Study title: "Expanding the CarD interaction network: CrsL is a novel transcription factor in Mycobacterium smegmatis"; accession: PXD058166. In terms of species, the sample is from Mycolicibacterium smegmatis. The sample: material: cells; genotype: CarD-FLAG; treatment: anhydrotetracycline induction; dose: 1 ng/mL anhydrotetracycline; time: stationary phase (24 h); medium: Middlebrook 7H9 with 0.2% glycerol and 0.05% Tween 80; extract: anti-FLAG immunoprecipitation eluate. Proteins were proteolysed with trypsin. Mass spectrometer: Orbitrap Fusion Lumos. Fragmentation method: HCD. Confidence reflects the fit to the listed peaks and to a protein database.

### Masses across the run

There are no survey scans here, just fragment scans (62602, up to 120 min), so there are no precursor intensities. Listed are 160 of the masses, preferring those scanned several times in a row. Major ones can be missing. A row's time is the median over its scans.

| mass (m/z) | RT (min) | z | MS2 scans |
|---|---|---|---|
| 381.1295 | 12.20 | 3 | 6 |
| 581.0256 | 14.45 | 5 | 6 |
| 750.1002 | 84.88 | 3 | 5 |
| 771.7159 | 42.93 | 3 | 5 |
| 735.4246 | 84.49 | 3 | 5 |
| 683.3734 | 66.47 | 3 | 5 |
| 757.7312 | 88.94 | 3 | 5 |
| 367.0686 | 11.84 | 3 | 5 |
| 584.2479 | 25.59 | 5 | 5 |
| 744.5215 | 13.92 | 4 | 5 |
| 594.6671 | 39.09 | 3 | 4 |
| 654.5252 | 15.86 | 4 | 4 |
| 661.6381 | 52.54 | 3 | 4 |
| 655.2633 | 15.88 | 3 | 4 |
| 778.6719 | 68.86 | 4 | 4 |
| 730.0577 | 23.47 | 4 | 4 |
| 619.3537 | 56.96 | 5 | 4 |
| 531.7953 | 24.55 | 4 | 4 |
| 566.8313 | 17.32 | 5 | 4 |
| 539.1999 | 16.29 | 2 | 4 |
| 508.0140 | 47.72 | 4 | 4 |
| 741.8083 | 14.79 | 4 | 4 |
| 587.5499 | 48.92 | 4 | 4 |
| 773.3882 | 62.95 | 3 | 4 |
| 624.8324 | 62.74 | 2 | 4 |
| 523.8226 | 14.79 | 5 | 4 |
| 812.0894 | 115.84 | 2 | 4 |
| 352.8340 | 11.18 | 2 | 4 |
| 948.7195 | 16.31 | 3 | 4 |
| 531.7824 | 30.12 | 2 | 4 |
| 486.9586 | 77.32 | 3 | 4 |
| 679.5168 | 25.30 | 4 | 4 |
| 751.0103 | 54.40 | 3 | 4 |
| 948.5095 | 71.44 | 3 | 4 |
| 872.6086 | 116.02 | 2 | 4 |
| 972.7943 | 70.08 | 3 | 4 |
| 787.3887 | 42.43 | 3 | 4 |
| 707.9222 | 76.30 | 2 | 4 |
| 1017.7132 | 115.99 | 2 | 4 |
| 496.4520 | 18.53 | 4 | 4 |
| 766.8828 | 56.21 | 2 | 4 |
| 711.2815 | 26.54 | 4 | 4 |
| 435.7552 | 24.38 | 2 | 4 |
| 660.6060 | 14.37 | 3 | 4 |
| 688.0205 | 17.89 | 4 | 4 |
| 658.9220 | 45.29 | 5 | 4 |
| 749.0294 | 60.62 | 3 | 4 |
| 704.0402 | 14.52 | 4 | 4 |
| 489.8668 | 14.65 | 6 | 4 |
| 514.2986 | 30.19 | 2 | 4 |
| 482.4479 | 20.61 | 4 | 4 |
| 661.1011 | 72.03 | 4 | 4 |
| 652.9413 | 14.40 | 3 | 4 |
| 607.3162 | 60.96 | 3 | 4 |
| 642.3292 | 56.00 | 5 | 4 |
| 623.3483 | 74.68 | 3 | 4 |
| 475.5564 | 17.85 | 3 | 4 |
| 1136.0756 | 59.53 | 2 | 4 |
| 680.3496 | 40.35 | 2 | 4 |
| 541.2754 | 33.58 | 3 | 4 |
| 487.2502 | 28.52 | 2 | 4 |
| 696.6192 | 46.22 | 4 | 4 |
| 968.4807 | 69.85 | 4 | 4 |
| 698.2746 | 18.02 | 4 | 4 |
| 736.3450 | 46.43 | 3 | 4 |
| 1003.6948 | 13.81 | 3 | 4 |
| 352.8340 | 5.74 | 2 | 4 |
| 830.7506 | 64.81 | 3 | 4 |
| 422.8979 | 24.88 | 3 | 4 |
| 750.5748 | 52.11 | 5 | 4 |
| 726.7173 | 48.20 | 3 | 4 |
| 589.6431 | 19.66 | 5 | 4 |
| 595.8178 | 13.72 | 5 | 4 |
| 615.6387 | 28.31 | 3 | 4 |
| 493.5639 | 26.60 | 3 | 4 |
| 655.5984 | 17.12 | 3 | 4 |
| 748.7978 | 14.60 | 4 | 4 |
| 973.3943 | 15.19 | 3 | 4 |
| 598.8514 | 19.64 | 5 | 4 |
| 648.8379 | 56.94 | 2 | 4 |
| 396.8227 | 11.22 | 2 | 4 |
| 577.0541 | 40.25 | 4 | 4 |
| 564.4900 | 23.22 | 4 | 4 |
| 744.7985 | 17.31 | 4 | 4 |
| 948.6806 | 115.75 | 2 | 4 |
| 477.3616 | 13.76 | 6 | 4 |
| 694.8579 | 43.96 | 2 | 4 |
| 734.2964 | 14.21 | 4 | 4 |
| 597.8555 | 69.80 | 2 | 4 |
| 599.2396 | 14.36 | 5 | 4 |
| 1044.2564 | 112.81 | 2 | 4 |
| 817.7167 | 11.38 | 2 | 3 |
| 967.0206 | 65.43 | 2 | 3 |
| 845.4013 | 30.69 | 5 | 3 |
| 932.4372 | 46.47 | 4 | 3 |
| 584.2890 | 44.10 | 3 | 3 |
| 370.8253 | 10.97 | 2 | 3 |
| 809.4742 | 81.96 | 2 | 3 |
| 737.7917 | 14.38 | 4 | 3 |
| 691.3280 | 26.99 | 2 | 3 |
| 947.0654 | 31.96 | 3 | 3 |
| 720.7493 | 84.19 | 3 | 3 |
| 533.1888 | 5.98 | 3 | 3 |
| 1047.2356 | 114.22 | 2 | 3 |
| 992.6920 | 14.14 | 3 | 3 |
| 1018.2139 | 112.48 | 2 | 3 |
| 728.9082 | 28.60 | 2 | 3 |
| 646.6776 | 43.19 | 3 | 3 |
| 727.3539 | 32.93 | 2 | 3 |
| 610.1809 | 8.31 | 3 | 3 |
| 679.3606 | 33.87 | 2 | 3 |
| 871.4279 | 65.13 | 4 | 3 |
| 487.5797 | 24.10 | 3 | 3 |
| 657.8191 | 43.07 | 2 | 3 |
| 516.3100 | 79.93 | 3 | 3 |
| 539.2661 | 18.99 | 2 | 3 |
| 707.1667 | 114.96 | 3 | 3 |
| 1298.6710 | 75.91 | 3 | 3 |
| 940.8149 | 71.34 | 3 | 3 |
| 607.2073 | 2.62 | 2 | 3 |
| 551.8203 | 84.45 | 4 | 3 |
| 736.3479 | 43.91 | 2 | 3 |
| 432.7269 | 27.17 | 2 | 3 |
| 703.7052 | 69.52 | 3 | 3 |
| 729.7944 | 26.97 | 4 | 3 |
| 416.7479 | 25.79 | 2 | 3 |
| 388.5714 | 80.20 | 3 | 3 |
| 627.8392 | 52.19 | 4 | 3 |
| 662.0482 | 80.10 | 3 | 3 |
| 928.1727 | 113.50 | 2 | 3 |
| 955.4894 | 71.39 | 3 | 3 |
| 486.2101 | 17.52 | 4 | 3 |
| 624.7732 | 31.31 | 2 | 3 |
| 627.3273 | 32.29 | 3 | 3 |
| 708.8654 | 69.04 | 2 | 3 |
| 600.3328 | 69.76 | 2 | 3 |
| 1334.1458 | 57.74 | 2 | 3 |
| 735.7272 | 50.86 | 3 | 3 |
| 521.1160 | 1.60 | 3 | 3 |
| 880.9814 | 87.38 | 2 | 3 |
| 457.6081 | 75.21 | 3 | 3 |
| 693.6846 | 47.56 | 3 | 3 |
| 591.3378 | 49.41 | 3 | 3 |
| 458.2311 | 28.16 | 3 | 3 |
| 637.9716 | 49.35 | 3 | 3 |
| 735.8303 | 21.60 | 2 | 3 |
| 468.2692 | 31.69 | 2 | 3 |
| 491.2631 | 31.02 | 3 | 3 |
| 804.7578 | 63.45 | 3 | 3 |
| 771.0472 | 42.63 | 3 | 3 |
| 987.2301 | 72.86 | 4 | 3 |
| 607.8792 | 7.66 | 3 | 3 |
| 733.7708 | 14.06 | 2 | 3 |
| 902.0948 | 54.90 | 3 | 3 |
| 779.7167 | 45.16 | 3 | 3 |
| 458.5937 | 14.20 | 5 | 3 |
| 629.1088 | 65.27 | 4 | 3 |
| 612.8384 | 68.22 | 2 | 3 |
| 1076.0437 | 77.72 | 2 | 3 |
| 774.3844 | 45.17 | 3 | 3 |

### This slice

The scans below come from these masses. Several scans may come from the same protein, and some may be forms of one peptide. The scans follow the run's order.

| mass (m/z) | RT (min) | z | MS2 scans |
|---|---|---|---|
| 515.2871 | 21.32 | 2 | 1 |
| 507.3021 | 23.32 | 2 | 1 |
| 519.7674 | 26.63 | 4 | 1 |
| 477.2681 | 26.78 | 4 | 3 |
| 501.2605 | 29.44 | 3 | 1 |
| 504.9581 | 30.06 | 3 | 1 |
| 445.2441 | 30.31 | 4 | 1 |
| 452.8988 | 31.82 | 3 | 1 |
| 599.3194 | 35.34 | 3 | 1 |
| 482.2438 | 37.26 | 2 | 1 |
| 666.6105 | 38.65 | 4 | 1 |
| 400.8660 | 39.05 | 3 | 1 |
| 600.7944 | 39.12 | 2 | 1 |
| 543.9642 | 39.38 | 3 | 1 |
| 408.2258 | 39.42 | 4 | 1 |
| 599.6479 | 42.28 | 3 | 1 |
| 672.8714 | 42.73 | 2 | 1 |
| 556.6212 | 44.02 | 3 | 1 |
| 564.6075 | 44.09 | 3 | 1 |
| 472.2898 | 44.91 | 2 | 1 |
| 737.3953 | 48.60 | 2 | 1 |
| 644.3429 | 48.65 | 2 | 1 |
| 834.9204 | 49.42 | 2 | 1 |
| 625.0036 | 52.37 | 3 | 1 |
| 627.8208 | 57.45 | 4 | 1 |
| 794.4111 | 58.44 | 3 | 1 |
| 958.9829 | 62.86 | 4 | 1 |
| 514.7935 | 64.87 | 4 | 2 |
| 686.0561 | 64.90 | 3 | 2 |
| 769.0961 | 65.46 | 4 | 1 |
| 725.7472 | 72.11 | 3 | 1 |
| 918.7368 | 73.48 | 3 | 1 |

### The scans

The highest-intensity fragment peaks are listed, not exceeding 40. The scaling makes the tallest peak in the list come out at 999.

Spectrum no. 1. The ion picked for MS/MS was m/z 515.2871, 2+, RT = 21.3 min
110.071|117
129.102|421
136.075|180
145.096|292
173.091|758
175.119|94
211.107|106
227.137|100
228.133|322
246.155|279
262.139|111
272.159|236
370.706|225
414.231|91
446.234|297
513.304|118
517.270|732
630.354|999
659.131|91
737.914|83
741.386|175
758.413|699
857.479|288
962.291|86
Leading candidate: TAVQLAAEAR
ID confidence: 99%
Labelled peaks: 175.119 y1 | 246.155 y2 | 446.234 y4 | 517.270 y5 | 630.354 y6 | 758.413 y7 | 857.479 y8 | 173.091 b2 | 272.159 b3 | 513.304 b5 | 741.386 y7-NH3 | 370.706 y7-H2O^2 | 145.096 a2 | 228.133 int(VQ)

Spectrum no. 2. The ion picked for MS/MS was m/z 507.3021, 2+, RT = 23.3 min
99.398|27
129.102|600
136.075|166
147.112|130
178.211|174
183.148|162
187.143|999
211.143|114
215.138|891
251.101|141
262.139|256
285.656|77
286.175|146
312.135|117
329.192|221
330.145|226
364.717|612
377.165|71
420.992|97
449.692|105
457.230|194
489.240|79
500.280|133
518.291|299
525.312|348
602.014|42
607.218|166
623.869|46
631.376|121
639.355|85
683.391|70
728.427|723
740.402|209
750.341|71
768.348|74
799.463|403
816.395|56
Leading candidate: TLAPITAGAAK
ID confidence: 99%
Labelled peaks: 147.112 y1 | 518.291 y6 | 631.376 y7 | 728.427 y8 | 364.717 y8^2 | 799.463 y9 | 215.138 b2 | 286.175 b3 | 129.102 y1-H2O | 500.280 y6-H2O | 187.143 a2 | 183.148 int(PI-CO) | 211.143 int(PI)

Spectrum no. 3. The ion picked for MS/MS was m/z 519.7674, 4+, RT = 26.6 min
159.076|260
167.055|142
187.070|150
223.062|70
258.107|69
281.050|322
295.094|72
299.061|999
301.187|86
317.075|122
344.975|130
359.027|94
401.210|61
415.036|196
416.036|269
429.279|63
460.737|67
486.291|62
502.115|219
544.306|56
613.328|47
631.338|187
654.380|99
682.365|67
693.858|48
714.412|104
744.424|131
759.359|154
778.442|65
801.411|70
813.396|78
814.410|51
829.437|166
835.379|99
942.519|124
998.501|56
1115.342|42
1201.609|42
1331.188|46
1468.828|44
Leading candidate: DAAAQHQQNGLLDGLDKPGK
ID confidence: 90%
Labelled peaks: 301.187 y3 | 429.279 y4 | 544.306 y5 | 714.412 y7 | 829.437 y8 | 942.519 y9 | 187.070 b2 | 258.107 b3 | 159.076 a2

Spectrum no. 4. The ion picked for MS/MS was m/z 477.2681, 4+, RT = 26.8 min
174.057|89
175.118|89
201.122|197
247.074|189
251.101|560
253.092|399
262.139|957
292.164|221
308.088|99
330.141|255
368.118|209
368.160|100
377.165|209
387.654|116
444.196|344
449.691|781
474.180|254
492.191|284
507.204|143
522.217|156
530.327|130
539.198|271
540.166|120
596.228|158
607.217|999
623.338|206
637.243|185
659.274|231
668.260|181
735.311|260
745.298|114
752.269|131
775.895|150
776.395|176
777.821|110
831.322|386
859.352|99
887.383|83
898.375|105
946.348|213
Leading candidate: KVKPPRTHWDMLLER
ID confidence: 90%
Labelled peaks: 175.118 y1 | 530.327 y4 | 776.395 y6 | 775.895 y12^2 | 623.338 b10^2

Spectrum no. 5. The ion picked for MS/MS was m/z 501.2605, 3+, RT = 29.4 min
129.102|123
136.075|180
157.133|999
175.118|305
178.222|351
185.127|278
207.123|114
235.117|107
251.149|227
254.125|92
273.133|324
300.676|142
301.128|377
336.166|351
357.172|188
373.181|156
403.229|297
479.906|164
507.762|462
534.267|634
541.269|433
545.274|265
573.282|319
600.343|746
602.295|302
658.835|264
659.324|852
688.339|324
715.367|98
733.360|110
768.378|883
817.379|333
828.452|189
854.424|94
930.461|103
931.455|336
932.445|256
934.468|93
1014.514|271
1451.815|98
Leading candidate: AIATMGELDPEKAR
ID confidence: 99%
Labelled peaks: 175.118 y1 | 600.343 y5 | 300.676 y5^2 | 715.367 y6 | 828.452 y7 | 1014.514 y9 | 507.762 y9^2 | 573.282 y10^2 | 659.324 y12^2 | 185.127 b2 | 545.274 b6 | 157.133 a2
Looks chimeric with: SERPAFELHYPHMVER, charge 4, m/z 500.25; its peaks: 373.181 b3 | 403.229 y3 | 534.267 y4 | 541.269 b5 | 688.339 b6 | 768.378 y6 | 817.379 b7 | 930.461 b8

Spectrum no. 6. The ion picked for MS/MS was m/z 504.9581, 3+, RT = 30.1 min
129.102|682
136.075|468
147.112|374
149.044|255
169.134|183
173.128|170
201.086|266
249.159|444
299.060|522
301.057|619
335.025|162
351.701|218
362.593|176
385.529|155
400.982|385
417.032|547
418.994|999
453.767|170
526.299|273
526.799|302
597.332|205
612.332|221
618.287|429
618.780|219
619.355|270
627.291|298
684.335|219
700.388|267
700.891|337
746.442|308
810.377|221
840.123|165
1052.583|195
Leading candidate: not identified

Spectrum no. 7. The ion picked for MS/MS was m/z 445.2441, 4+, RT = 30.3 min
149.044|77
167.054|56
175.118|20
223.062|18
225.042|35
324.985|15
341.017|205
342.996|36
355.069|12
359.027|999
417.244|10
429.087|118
Leading candidate: unknown

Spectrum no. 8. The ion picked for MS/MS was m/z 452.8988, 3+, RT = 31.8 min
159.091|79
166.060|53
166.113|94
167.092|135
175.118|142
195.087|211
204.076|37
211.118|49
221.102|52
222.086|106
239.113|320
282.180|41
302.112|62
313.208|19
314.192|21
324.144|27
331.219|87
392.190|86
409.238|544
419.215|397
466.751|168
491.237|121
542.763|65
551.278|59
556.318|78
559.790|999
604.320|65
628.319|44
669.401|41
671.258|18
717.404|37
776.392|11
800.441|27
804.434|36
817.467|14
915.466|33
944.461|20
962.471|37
Leading candidate: THWDMLLERR
ID confidence: 99%
Labelled peaks: 175.118 y1 | 331.219 y2 | 166.113 y2^2 | 817.467 y6 | 409.238 y6^2 | 466.751 y7^2 | 559.790 y8^2 | 628.319 y9^2 | 419.215 y9^3 | 239.113 b2 | 671.258 b5 | 313.208 y2-H2O | 314.192 y2-NH3 | 556.318 y4-NH3 | 669.401 y5-NH3 | 800.441 y6-NH3 | 915.466 y7-NH3 | 551.278 y8-NH3^2 | 221.102 b2-H2O | 211.118 a2 | 302.112 int(WD) | 324.144 int(HW) | 159.091 Imm-W

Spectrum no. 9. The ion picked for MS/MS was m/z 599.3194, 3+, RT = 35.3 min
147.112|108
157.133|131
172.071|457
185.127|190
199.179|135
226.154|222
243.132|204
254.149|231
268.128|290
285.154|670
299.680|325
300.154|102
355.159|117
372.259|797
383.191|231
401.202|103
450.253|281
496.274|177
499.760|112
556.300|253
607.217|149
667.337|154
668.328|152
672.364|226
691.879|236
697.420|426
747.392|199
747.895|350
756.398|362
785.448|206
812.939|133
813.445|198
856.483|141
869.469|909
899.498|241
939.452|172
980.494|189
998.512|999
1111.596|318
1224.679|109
Leading candidate: NGLEGTLIEGDVPEPKK
ID confidence: 99%
Labelled peaks: 147.112 y1 | 372.259 y3 | 299.680 y5^2 | 697.420 y6 | 869.469 y8 | 998.512 y9 | 499.760 y9^2 | 1111.596 y10 | 556.300 y10^2 | 1224.679 y11 | 691.879 y13^2 | 756.398 y14^2 | 812.939 y15^2 | 172.071 b2 | 285.154 b3 | 980.494 y9-H2O | 747.392 y14-H2O^2 | 268.128 b3-NH3 | 667.337 b7-H2O | 668.328 b7-NH3 | 226.154 int(PK) | 243.132 int(LE) | 300.154 int(GLE) | 401.202 int(LEGT) | 747.895 y14-H2O^2 isotope | 813.445 y15^2 isotope

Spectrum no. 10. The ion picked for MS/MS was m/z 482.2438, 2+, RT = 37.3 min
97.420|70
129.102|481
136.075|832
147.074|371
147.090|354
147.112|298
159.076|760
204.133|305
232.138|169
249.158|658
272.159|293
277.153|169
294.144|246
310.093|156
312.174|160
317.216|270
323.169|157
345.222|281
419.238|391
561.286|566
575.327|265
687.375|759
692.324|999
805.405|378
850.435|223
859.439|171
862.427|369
Leading candidate: TGLMDELGK
ID confidence: 99%
Labelled peaks: 147.112 y1 | 204.133 y2 | 317.216 y3 | 561.286 y5 | 692.324 y6 | 805.405 y7 | 862.427 y8 | 159.076 b2 | 272.159 b3 | 129.102 y1-H2O

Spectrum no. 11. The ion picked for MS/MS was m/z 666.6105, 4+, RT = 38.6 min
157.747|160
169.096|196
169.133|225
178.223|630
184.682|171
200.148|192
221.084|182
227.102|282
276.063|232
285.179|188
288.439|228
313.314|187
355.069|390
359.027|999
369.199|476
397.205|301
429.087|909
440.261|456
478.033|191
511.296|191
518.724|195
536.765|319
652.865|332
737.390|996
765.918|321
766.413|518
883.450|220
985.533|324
Leading candidate: DAPKRPIADVQLPEPAVEPEAPPAR
ID confidence: 60%
Labelled peaks: 440.261 y4 | 511.296 y5 | 737.390 y7 | 369.199 y7^2 | 652.865 b12^2 | 765.918 b14^2 | 397.205 int(PIAD) | 766.413 b14^2 isotope

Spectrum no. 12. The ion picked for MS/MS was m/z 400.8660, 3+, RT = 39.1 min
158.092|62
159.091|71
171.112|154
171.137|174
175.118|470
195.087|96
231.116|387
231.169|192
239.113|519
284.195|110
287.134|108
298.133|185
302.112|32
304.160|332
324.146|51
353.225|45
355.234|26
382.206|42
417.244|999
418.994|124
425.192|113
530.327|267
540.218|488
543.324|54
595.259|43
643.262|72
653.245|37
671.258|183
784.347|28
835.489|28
Compared with scan 8, this peptide measures about 156.10 Da lighter. Recurring here: that scan's b2, b5 and y1.
Leading candidate: THWDMLLER
ID confidence: 99%
Labelled peaks: 175.118 y1 | 304.160 y2 | 417.244 y3 | 530.327 y4 | 239.113 b2 | 425.192 b3 | 540.218 b4 | 671.258 b5 | 784.347 b6 | 158.092 y1-NH3 | 287.134 y2-NH3 | 653.245 b5-H2O | 643.262 a5 | 302.112 int(WD) | 324.146 int(HW) | 159.091 Imm-W

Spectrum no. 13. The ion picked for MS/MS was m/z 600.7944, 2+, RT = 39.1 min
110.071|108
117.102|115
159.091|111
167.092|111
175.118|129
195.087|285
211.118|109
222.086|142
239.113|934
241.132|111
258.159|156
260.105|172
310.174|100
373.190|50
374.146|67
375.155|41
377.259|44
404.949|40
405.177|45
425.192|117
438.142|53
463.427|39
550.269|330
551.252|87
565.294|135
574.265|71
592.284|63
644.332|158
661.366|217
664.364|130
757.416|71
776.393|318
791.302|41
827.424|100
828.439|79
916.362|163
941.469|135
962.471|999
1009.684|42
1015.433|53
Same neutral mass as scan 12, at another charge and at about the same time. Shared peaks include scan 12's b2, b3 and y1.
Leading candidate: THWDMLLER
ID confidence: 99%
Labelled peaks: 175.118 y1 | 661.366 y5 | 776.393 y6 | 962.471 y7 | 550.269 y8^2 | 239.113 b2 | 425.192 b3 | 211.118 a2 | 592.284 parent-NH3^2 | 110.071 Imm-H | 159.091 Imm-W

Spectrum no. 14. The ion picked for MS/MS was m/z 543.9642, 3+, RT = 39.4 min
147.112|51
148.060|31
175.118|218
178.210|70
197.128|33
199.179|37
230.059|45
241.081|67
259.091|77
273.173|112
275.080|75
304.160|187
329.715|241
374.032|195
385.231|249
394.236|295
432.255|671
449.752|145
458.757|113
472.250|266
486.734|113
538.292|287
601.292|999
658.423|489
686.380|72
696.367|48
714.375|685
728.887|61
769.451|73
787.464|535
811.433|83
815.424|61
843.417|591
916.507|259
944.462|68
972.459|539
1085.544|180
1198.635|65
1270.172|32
Leading candidate: RSVEELEELLKER
ID confidence: 99%
Labelled peaks: 175.118 y1 | 304.160 y2 | 432.255 y3 | 273.173 y4^2 | 658.423 y5 | 329.715 y5^2 | 787.464 y6 | 394.236 y6^2 | 916.507 y7 | 458.757 y7^2 | 472.250 b4 | 601.292 b5 | 714.375 b6 | 843.417 b7 | 972.459 b8 | 486.734 b8^2 | 1085.544 b9 | 1198.635 b10 | 769.451 y6-H2O | 385.231 y6-H2O^2 | 449.752 y7-H2O^2 | 696.367 b6-H2O | 686.380 a6 | 815.424 a7 | 944.462 a8 | 538.292 parent-NH3^3 | 241.081 int(EE-H2O) | 259.091 int(EE)

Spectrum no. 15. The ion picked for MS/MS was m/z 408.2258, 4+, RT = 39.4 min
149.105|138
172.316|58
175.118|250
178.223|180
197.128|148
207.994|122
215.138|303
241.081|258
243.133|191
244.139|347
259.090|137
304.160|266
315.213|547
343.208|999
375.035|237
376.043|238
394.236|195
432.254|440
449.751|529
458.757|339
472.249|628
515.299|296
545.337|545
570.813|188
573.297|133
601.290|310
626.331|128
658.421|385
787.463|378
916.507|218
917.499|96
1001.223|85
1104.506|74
Same neutral mass as scan 14, at another charge and at about the same time. Shared peaks include scan 14's y1, y2, y3, y5, y6, y6^2, y7 and y7^2.
Leading candidate: RSVEELEELLKER
ID confidence: 99%
Labelled peaks: 175.118 y1 | 304.160 y2 | 432.254 y3 | 545.337 y4 | 658.421 y5 | 787.463 y6 | 394.236 y6^2 | 916.507 y7 | 458.757 y7^2 | 515.299 y8^2 | 244.139 b2 | 343.208 b3 | 472.249 b4 | 601.290 b5 | 449.751 y7-H2O^2 | 570.813 y9-H2O^2 | 315.213 a3 | 573.297 a5 | 215.138 int(EL-CO) | 241.081 int(EE-H2O) | 243.133 int(EL) | 259.090 int(EE)

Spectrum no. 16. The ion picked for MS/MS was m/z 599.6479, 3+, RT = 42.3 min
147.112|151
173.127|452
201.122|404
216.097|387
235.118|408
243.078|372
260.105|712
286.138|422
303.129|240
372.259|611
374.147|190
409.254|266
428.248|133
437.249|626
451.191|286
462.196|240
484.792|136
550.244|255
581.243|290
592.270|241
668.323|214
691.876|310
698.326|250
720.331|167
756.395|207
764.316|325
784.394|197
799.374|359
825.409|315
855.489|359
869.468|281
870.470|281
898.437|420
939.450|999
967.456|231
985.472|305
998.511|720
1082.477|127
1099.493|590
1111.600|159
Compared with scan 9, this peptide measures about 0.99 Da heavier. Recurring here: scan 9's y1, y3, y8, y9, y10, y13^2 and y14^2. Moved by the same mass: scan 9's b3 to 286.138.
Leading candidate: N(deam)GLEGTLIEGDVPEPKK
ID confidence: 95%
Labelled peaks: 147.112 y1 | 372.259 y3 | 869.468 y8 | 998.511 y9 | 1111.600 y10 | 691.876 y13^2 | 756.395 y14^2 | 286.138 b3 | 985.472 b10 | 668.323 b7-H2O | 870.470 y8 isotope

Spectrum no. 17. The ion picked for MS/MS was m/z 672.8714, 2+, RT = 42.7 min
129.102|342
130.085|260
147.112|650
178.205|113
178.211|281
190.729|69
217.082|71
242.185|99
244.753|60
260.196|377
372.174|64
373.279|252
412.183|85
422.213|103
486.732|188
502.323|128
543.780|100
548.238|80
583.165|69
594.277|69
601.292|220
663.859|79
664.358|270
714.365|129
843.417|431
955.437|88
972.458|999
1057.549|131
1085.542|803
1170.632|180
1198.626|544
Compared with scan 14, this peptide measures about 285.14 Da lighter. The peaks in common include that scan's b5, b7, b8, b8^2, b9 and b10. Moved by the same mass: that scan's y3 to 147.112 (y1 here), y5 to 373.279 (y3 here), y6 to 502.323 (y4 here).
Leading candidate: RSVEELEELLK
ID confidence: 99%
Labelled peaks: 147.112 y1 | 260.196 y2 | 373.279 y3 | 502.323 y4 | 601.292 b5 | 843.417 b7 | 422.213 b7^2 | 972.458 b8 | 486.732 b8^2 | 1085.542 b9 | 1198.626 b10 | 129.102 y1-H2O | 130.085 y1-NH3 | 242.185 y2-H2O | 955.437 b8-NH3 | 1057.549 a9 | 1170.632 a10 | 663.859 parent-H2O^2 | 664.358 parent-NH3^2 | 372.174 int(EEL)

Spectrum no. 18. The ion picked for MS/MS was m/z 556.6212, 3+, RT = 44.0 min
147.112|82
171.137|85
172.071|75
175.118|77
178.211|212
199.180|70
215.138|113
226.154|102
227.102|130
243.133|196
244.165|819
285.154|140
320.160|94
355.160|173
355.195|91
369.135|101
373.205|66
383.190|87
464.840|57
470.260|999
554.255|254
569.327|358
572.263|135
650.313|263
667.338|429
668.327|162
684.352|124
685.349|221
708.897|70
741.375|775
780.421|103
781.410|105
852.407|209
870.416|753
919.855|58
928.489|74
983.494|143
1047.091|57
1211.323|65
Relative to scan 9, the neutral mass is about 128.09 Da lighter. Shared peaks include that scan's b2, b3 and y1. Moved by the same mass: that scan's y3 to 244.165 (y2 here), y6 to 569.327 (y5 here), y8 to 741.375 (y7 here), y9 to 870.416 (y8 here), y10 to 983.494 (y9 here).
Leading candidate: NGLEGTLIEGDVPEPK
ID confidence: 99%
Labelled peaks: 147.112 y1 | 244.165 y2 | 373.205 y3 | 470.260 y4 | 569.327 y5 | 684.352 y6 | 741.375 y7 | 870.416 y8 | 983.494 y9 | 172.071 b2 | 285.154 b3 | 572.263 b6 | 685.349 b7 | 226.154 y2-H2O | 355.195 y3-H2O | 852.407 y8-H2O | 554.255 b6-H2O | 667.338 b7-H2O | 668.327 b7-NH3 | 780.421 b8-H2O | 781.410 b8-NH3 | 215.138 int(TL) | 227.102 int(PE) | 243.133 int(LE)

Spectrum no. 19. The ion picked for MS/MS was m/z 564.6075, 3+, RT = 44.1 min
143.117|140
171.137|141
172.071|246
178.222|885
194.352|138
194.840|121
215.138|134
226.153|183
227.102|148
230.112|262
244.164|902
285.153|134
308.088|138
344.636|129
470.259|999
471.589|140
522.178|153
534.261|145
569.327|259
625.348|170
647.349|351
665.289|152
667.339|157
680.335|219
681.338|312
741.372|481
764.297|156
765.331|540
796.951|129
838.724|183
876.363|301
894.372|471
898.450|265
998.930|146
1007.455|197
Compared with scan 18, the neutral mass is about 23.96 Da heavier. Recurring here: scan 18's b2, b3, y2, y4 and y5. Shifted by that mass: that scan's y7 to 765.331, y8 to 894.372, y9 to 1007.455.
Leading candidate: NGLEGTLIEGDVPEPK + an aluminium ion in place of three protons (+23.958 Da) (site open)
ID confidence: 90%
Labelled peaks: 244.164 y2 | 470.259 y4 | 569.327 y5 | 765.331 y7 | 894.372 y8 | 1007.455 y9 | 172.071 b2 | 285.153 b3 | 226.153 y2-H2O | 876.363 y8-H2O | 667.339 b7-H2O | 215.138 int(TL) | 227.102 int(PE)

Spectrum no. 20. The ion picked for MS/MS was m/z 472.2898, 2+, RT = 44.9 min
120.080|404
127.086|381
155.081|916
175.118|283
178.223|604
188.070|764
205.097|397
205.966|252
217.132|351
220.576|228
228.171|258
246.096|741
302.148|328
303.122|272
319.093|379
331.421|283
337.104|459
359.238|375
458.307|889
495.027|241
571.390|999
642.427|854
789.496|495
Leading candidate: GPFAIVIAR
ID confidence: 99%
Labelled peaks: 175.118 y1 | 359.238 y3 | 458.307 y4 | 571.390 y5 | 642.427 y6 | 789.496 y7 | 155.081 b2 | 302.148 b3 | 127.086 a2 | 120.080 Imm-F

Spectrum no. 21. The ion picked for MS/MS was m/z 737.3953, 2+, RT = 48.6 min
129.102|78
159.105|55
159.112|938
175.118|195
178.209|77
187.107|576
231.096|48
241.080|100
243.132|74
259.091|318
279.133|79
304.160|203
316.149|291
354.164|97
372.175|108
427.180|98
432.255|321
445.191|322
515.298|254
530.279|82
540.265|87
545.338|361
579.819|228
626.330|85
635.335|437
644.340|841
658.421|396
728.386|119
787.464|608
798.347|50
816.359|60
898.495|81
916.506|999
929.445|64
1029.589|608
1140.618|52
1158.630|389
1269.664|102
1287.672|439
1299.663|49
Relative to scan 14, the neutral mass is about 156.09 Da lighter. Shared peaks include that scan's y1, y2, y3, y5, y6 and y7. Moved by the same mass: that scan's b4 to 316.149 (b3 here), b5 to 445.191 (b4 here), b8 to 816.359 (b7 here), b9 to 929.445 (b8 here).
Leading candidate: SVEELEELLKER
ID confidence: 99%
Labelled peaks: 175.118 y1 | 304.160 y2 | 432.255 y3 | 545.338 y4 | 658.421 y5 | 787.464 y6 | 916.506 y7 | 1029.589 y8 | 515.298 y8^2 | 1158.630 y9 | 579.819 y9^2 | 1287.672 y10 | 644.340 y10^2 | 187.107 b2 | 316.149 b3 | 445.191 b4 | 816.359 b7 | 929.445 b8 | 1299.663 b11 | 898.495 y7-H2O | 1140.618 y9-H2O | 1269.664 y10-H2O | 635.335 y10-H2O^2 | 427.180 b4-H2O | 540.265 b5-H2O | 798.347 b7-H2O | 159.112 a2 | 728.386 parent-H2O^2 | 231.096 int(EE-CO) | 241.080 int(EE-H2O) | 243.132 int(EL) | 259.091 int(EE) | 354.164 int(EEL-H2O) | 372.175 int(EEL)

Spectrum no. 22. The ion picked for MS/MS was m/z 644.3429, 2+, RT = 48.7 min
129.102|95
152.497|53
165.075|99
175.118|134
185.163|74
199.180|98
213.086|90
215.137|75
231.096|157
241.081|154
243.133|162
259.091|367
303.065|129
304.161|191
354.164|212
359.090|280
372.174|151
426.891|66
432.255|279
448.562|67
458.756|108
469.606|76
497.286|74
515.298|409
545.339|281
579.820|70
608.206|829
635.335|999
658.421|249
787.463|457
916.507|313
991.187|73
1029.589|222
Compared with scan 21, the neutral mass is about 186.10 Da lighter. Shared peaks include scan 21's y3, y4, y5, y6, y7, y8, y8^2 and y9^2. Moved by the same mass: scan 21's b4 to 259.091 (b2 here).
Leading candidate: EELEELLKER
ID confidence: 99%
Labelled peaks: 175.118 y1 | 304.161 y2 | 432.255 y3 | 545.339 y4 | 658.421 y5 | 787.463 y6 | 916.507 y7 | 458.756 y7^2 | 1029.589 y8 | 515.298 y8^2 | 579.820 y9^2 | 259.091 b2 | 372.174 b3 | 241.081 b2-H2O | 354.164 b3-H2O | 231.096 a2 | 635.335 parent-H2O^2 | 215.137 int(EL-CO) | 243.133 int(EL)

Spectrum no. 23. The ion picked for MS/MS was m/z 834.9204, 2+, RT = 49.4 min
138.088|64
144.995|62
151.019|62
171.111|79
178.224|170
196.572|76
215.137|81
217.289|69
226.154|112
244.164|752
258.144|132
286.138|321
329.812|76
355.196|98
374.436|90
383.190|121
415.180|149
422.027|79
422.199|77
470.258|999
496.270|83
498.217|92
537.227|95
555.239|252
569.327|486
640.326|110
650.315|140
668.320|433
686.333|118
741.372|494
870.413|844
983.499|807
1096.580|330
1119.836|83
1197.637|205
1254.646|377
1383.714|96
Relative to scan 18, the neutral mass is about 0.98 Da heavier. The peaks in common include that scan's y2, y4, y5, y7, y8 and y9. Moved by the same mass: scan 18's b3 to 286.138, b7 to 686.333.
Leading candidate: N(deam)GLEGTLIEGDVPEPK
ID confidence: 98%
Labelled peaks: 244.164 y2 | 470.258 y4 | 569.327 y5 | 741.372 y7 | 870.413 y8 | 983.499 y9 | 1096.580 y10 | 1197.637 y11 | 1254.646 y12 | 286.138 b3 | 415.180 b4 | 686.333 b7 | 226.154 y2-H2O | 355.196 y3-H2O | 555.239 b6-H2O | 668.320 b7-H2O | 258.144 a3 | 171.111 int(GL) | 215.137 int(TL)

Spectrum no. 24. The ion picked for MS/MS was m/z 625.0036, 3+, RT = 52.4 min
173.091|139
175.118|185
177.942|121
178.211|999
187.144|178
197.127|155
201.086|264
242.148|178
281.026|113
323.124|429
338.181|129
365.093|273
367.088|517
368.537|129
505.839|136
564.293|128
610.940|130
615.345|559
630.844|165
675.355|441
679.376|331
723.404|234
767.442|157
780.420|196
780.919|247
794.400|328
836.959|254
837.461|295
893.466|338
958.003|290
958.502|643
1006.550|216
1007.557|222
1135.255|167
Leading candidate: AELDALGWTLKPGAQFR
ID confidence: 90%
Labelled peaks: 175.118 y1 | 675.355 y6 | 338.181 y6^2 | 630.844 y11^2 | 780.420 y14^2 | 836.959 y15^2 | 201.086 b2 | 173.091 a2 | 780.919 y14^2 isotope | 837.461 y15^2 isotope

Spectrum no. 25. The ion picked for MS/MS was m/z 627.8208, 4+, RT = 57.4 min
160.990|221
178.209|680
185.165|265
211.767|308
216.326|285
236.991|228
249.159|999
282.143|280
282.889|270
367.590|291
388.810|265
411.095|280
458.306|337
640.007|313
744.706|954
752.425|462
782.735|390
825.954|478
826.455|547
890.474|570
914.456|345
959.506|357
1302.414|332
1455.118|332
Leading candidate: YLDEAHEFFEQRGPFAIVIAR
ID confidence: 90%
Labelled peaks: 458.306 y4 | 752.425 y13^2 | 825.954 y14^2 | 890.474 y15^2 | 744.706 y19^3 | 249.159 a2 | 826.455 y14^2 isotope

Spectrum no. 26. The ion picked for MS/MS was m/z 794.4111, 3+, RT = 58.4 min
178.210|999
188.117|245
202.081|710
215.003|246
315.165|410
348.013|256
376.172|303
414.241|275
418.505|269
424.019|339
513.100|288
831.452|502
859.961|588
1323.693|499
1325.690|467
Leading candidate: SNLANYGPAGIGDIDITKVGFMK
ID confidence: 60%
Labelled peaks: 1323.693 y12 | 831.452 y16^2 | 859.961 y17^2 | 202.081 b2 | 315.165 b3

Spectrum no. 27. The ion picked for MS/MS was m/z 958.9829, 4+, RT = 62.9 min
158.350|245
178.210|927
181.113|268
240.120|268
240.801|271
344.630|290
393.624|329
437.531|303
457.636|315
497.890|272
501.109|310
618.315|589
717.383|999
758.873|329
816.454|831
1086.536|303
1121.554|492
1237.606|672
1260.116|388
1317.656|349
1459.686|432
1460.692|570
Leading candidate: VGAEVVRGPEGADPASVAFDAVDHGISAGADVVVVDTAGR
ID confidence: 60%
Labelled peaks: 618.315 y6 | 717.383 y7 | 816.454 y8 | 1121.554 y23^2 | 1237.606 b13 | 1459.686 b31^2

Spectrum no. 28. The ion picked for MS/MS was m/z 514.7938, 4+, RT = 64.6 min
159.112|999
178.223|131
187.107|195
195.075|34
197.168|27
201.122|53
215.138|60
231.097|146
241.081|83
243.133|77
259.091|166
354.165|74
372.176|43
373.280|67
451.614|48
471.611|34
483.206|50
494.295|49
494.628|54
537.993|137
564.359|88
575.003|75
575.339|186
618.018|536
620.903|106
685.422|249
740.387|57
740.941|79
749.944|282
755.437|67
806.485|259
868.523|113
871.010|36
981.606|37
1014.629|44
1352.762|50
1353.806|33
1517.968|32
Against scan 21, the neutral mass is about 582.37 Da heavier. Recurring here: that scan's b2. Moved by the same mass, divided by the ion's charge: scan 21's y3 to 1014.629 (y8 here), y8^2 to 806.485 (y13^2 here), y9^2 to 871.010 (y14^2 here).
Leading candidate: SVEELEELLKERLDLIK
ID confidence: 99%
Labelled peaks: 373.280 y3 | 1014.629 y8 | 564.359 y9^2 | 620.903 y10^2 | 685.422 y11^2 | 749.944 y12^2 | 806.485 y13^2 | 537.993 y13^3 | 871.010 y14^2 | 187.107 b2 | 868.523 y7-H2O | 740.941 y12-H2O^2 | 159.112 a2 | 215.138 int(EL-CO) | 231.097 int(EE-CO) | 241.081 int(EE-H2O) | 243.133 int(EL) | 259.091 int(EE) | 354.165 int(EEL-H2O) | 372.176 int(EEL)

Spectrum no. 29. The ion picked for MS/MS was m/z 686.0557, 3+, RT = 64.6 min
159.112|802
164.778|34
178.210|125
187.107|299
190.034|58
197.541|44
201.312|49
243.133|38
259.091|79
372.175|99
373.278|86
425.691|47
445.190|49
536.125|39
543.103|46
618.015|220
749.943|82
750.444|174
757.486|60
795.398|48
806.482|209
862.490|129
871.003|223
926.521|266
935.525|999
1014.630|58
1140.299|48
The same neutral mass as scan 28, in a different charge state and at about the same time. Shared peaks include scan 28's b2, y3, y8, y12^2, y13^2 and y14^2.
Leading candidate: SVEELEELLKERLDLIK
ID confidence: 90%
Labelled peaks: 373.278 y3 | 757.486 y6 | 1014.630 y8 | 749.943 y12^2 | 806.482 y13^2 | 871.003 y14^2 | 935.525 y15^2 | 187.107 b2 | 445.190 b4 | 862.490 y14-NH3^2 | 926.521 y15-H2O^2 | 159.112 a2 | 243.133 int(EL) | 259.091 int(EE) | 372.175 int(EEL)

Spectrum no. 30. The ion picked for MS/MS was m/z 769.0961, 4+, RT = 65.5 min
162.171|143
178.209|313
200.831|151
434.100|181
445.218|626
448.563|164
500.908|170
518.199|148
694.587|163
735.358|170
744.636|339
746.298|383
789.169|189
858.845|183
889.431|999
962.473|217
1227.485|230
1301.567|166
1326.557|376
Leading candidate: YRTDNGEEFDVPFADDAEIPGTWLC(cam)R
ID confidence: 60%
Labelled peaks: 735.358 y5 | 889.431 y7 | 445.218 y7^2 | 1227.485 b10 | 1326.557 b11

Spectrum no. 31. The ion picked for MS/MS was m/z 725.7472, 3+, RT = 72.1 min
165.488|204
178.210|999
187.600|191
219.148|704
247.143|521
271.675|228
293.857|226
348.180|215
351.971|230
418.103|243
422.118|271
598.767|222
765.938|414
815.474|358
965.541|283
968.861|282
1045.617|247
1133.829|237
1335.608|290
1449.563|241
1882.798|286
Leading candidate: VFAEVVDITGVVLTKLDGTAK
ID confidence: 60%
Labelled peaks: 1045.617 y10 | 765.938 y15^2 | 815.474 y16^2 | 247.143 b2 | 219.148 a2

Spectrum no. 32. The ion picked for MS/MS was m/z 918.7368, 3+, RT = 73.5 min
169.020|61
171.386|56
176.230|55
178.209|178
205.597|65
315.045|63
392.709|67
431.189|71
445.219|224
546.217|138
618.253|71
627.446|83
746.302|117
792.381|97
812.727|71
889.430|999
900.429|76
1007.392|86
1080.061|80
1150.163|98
Leading candidate: TDNGEEFDVPFADDAEIPGTWLC(cam)R
ID confidence: 60%
Labelled peaks: 792.381 y6 | 889.430 y7 | 445.219 y7^2 | 1007.392 b9 | 546.217 int(PFADD)

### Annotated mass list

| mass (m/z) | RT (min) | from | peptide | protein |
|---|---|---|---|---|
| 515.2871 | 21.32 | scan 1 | TAVQLAAEAR | Transmembrane protein (A4ZHS5) |
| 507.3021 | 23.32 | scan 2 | TLAPITAGAAK | Membrane protein (A0QQG9) |
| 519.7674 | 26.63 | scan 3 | DAAAQHQQNGLLDGLDKPGK | Transmembrane protein (A4ZHS5) |
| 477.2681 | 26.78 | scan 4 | KVKPPRTHWDMLLER | rbpA |
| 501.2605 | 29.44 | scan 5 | AIATMGELDPEKAR | Bacterial extracellular solute-binding protein, family protein 5 (A0R261) |
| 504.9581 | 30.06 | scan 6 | not assigned | - |
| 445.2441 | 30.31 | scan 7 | not assigned | - |
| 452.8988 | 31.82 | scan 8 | THWDMLLERR | rbpA |
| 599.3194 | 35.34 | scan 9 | NGLEGTLIEGDVPEPKK | rbpA |
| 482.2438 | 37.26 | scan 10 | TGLMDELGK | ftsY |
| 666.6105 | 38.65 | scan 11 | DAPKRPIADVQLPEPAVEPEAPPAR (uncertain) | ftsY, if the peptide is right |
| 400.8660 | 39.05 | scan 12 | THWDMLLER | rbpA |
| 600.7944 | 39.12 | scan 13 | THWDMLLER | rbpA |
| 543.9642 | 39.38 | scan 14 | RSVEELEELLKER | rbpA |
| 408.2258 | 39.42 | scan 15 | RSVEELEELLKER | rbpA |
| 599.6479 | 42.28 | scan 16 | N(deam)GLEGTLIEGDVPEPKK | rbpA |
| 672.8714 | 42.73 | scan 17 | RSVEELEELLK | rbpA |
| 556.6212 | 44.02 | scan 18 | NGLEGTLIEGDVPEPK | rbpA |
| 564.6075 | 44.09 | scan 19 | NGLEGTLIEGDVPEPK with an aluminium ion in place of three protons (+23.958 Da); the site is not settled | rbpA |
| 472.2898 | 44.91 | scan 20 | GPFAIVIAR | Membrane protein (A0QQG9) |
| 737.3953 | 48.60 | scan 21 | SVEELEELLKER | rbpA |
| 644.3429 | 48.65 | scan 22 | EELEELLKER | rbpA |
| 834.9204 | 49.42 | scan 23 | N(deam)GLEGTLIEGDVPEPK | rbpA |
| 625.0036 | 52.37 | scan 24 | AELDALGWTLKPGAQFR | Bacterial extracellular solute-binding protein, family protein 5 (A0R261) |
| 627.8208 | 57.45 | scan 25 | YLDEAHEFFEQRGPFAIVIAR | Membrane protein (A0QQG9) |
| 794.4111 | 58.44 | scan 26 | SNLANYGPAGIGDIDITKVGFMK (uncertain) | Bacterial extracellular solute-binding protein, family protein 5 (A0R261), if the peptide is right |
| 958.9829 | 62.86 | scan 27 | VGAEVVRGPEGADPASVAFDAVDHGISAGADVVVVDTAGR (uncertain) | ftsY, if the peptide is right |
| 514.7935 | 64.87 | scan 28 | SVEELEELLKERLDLIK | rbpA |
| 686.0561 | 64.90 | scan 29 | SVEELEELLKERLDLIK | rbpA |
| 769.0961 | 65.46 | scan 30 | YRTDNGEEFDVPFADDAEIPGTWLC(cam)R (uncertain) | rbpA, if the peptide is right |
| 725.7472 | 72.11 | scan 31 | VFAEVVDITGVVLTKLDGTAK (uncertain) | ftsY, if the peptide is right |
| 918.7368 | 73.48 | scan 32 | TDNGEEFDVPFADDAEIPGTWLC(cam)R (uncertain) | rbpA, if the peptide is right |

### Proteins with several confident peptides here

- Scans 1 and 3: 2 peptides of Transmembrane protein (MSMEG2732, A4ZHS5). These scans cover residues 163-172 and 175-194 of its 211 residues.
- Scans 2, 20 and 25: 3 peptides of Membrane protein (MSMEG_0750, A0QQG9). These scans cover residues 122-142 and 149-159 of its 240 residues.
- Scans 4, 8, 9, 12, 13, 14, 15, 16, 17, 18, 19, 21, 22, 23, 28 and 29: 10 peptides of RNA polymerase-binding protein RbpA (rbpA, A0QZ11). These scans cover residues 58-106 of its 114 residues. Scans 30 and 32 may belong here too.
- Scans 5 and 24: 2 peptides of Bacterial extracellular solute-binding protein, family protein 5 (MSMEG_4999, A0R261). These scans cover residues 389-405 and 503-516 of its 568 residues. Scan 26 may belong here too.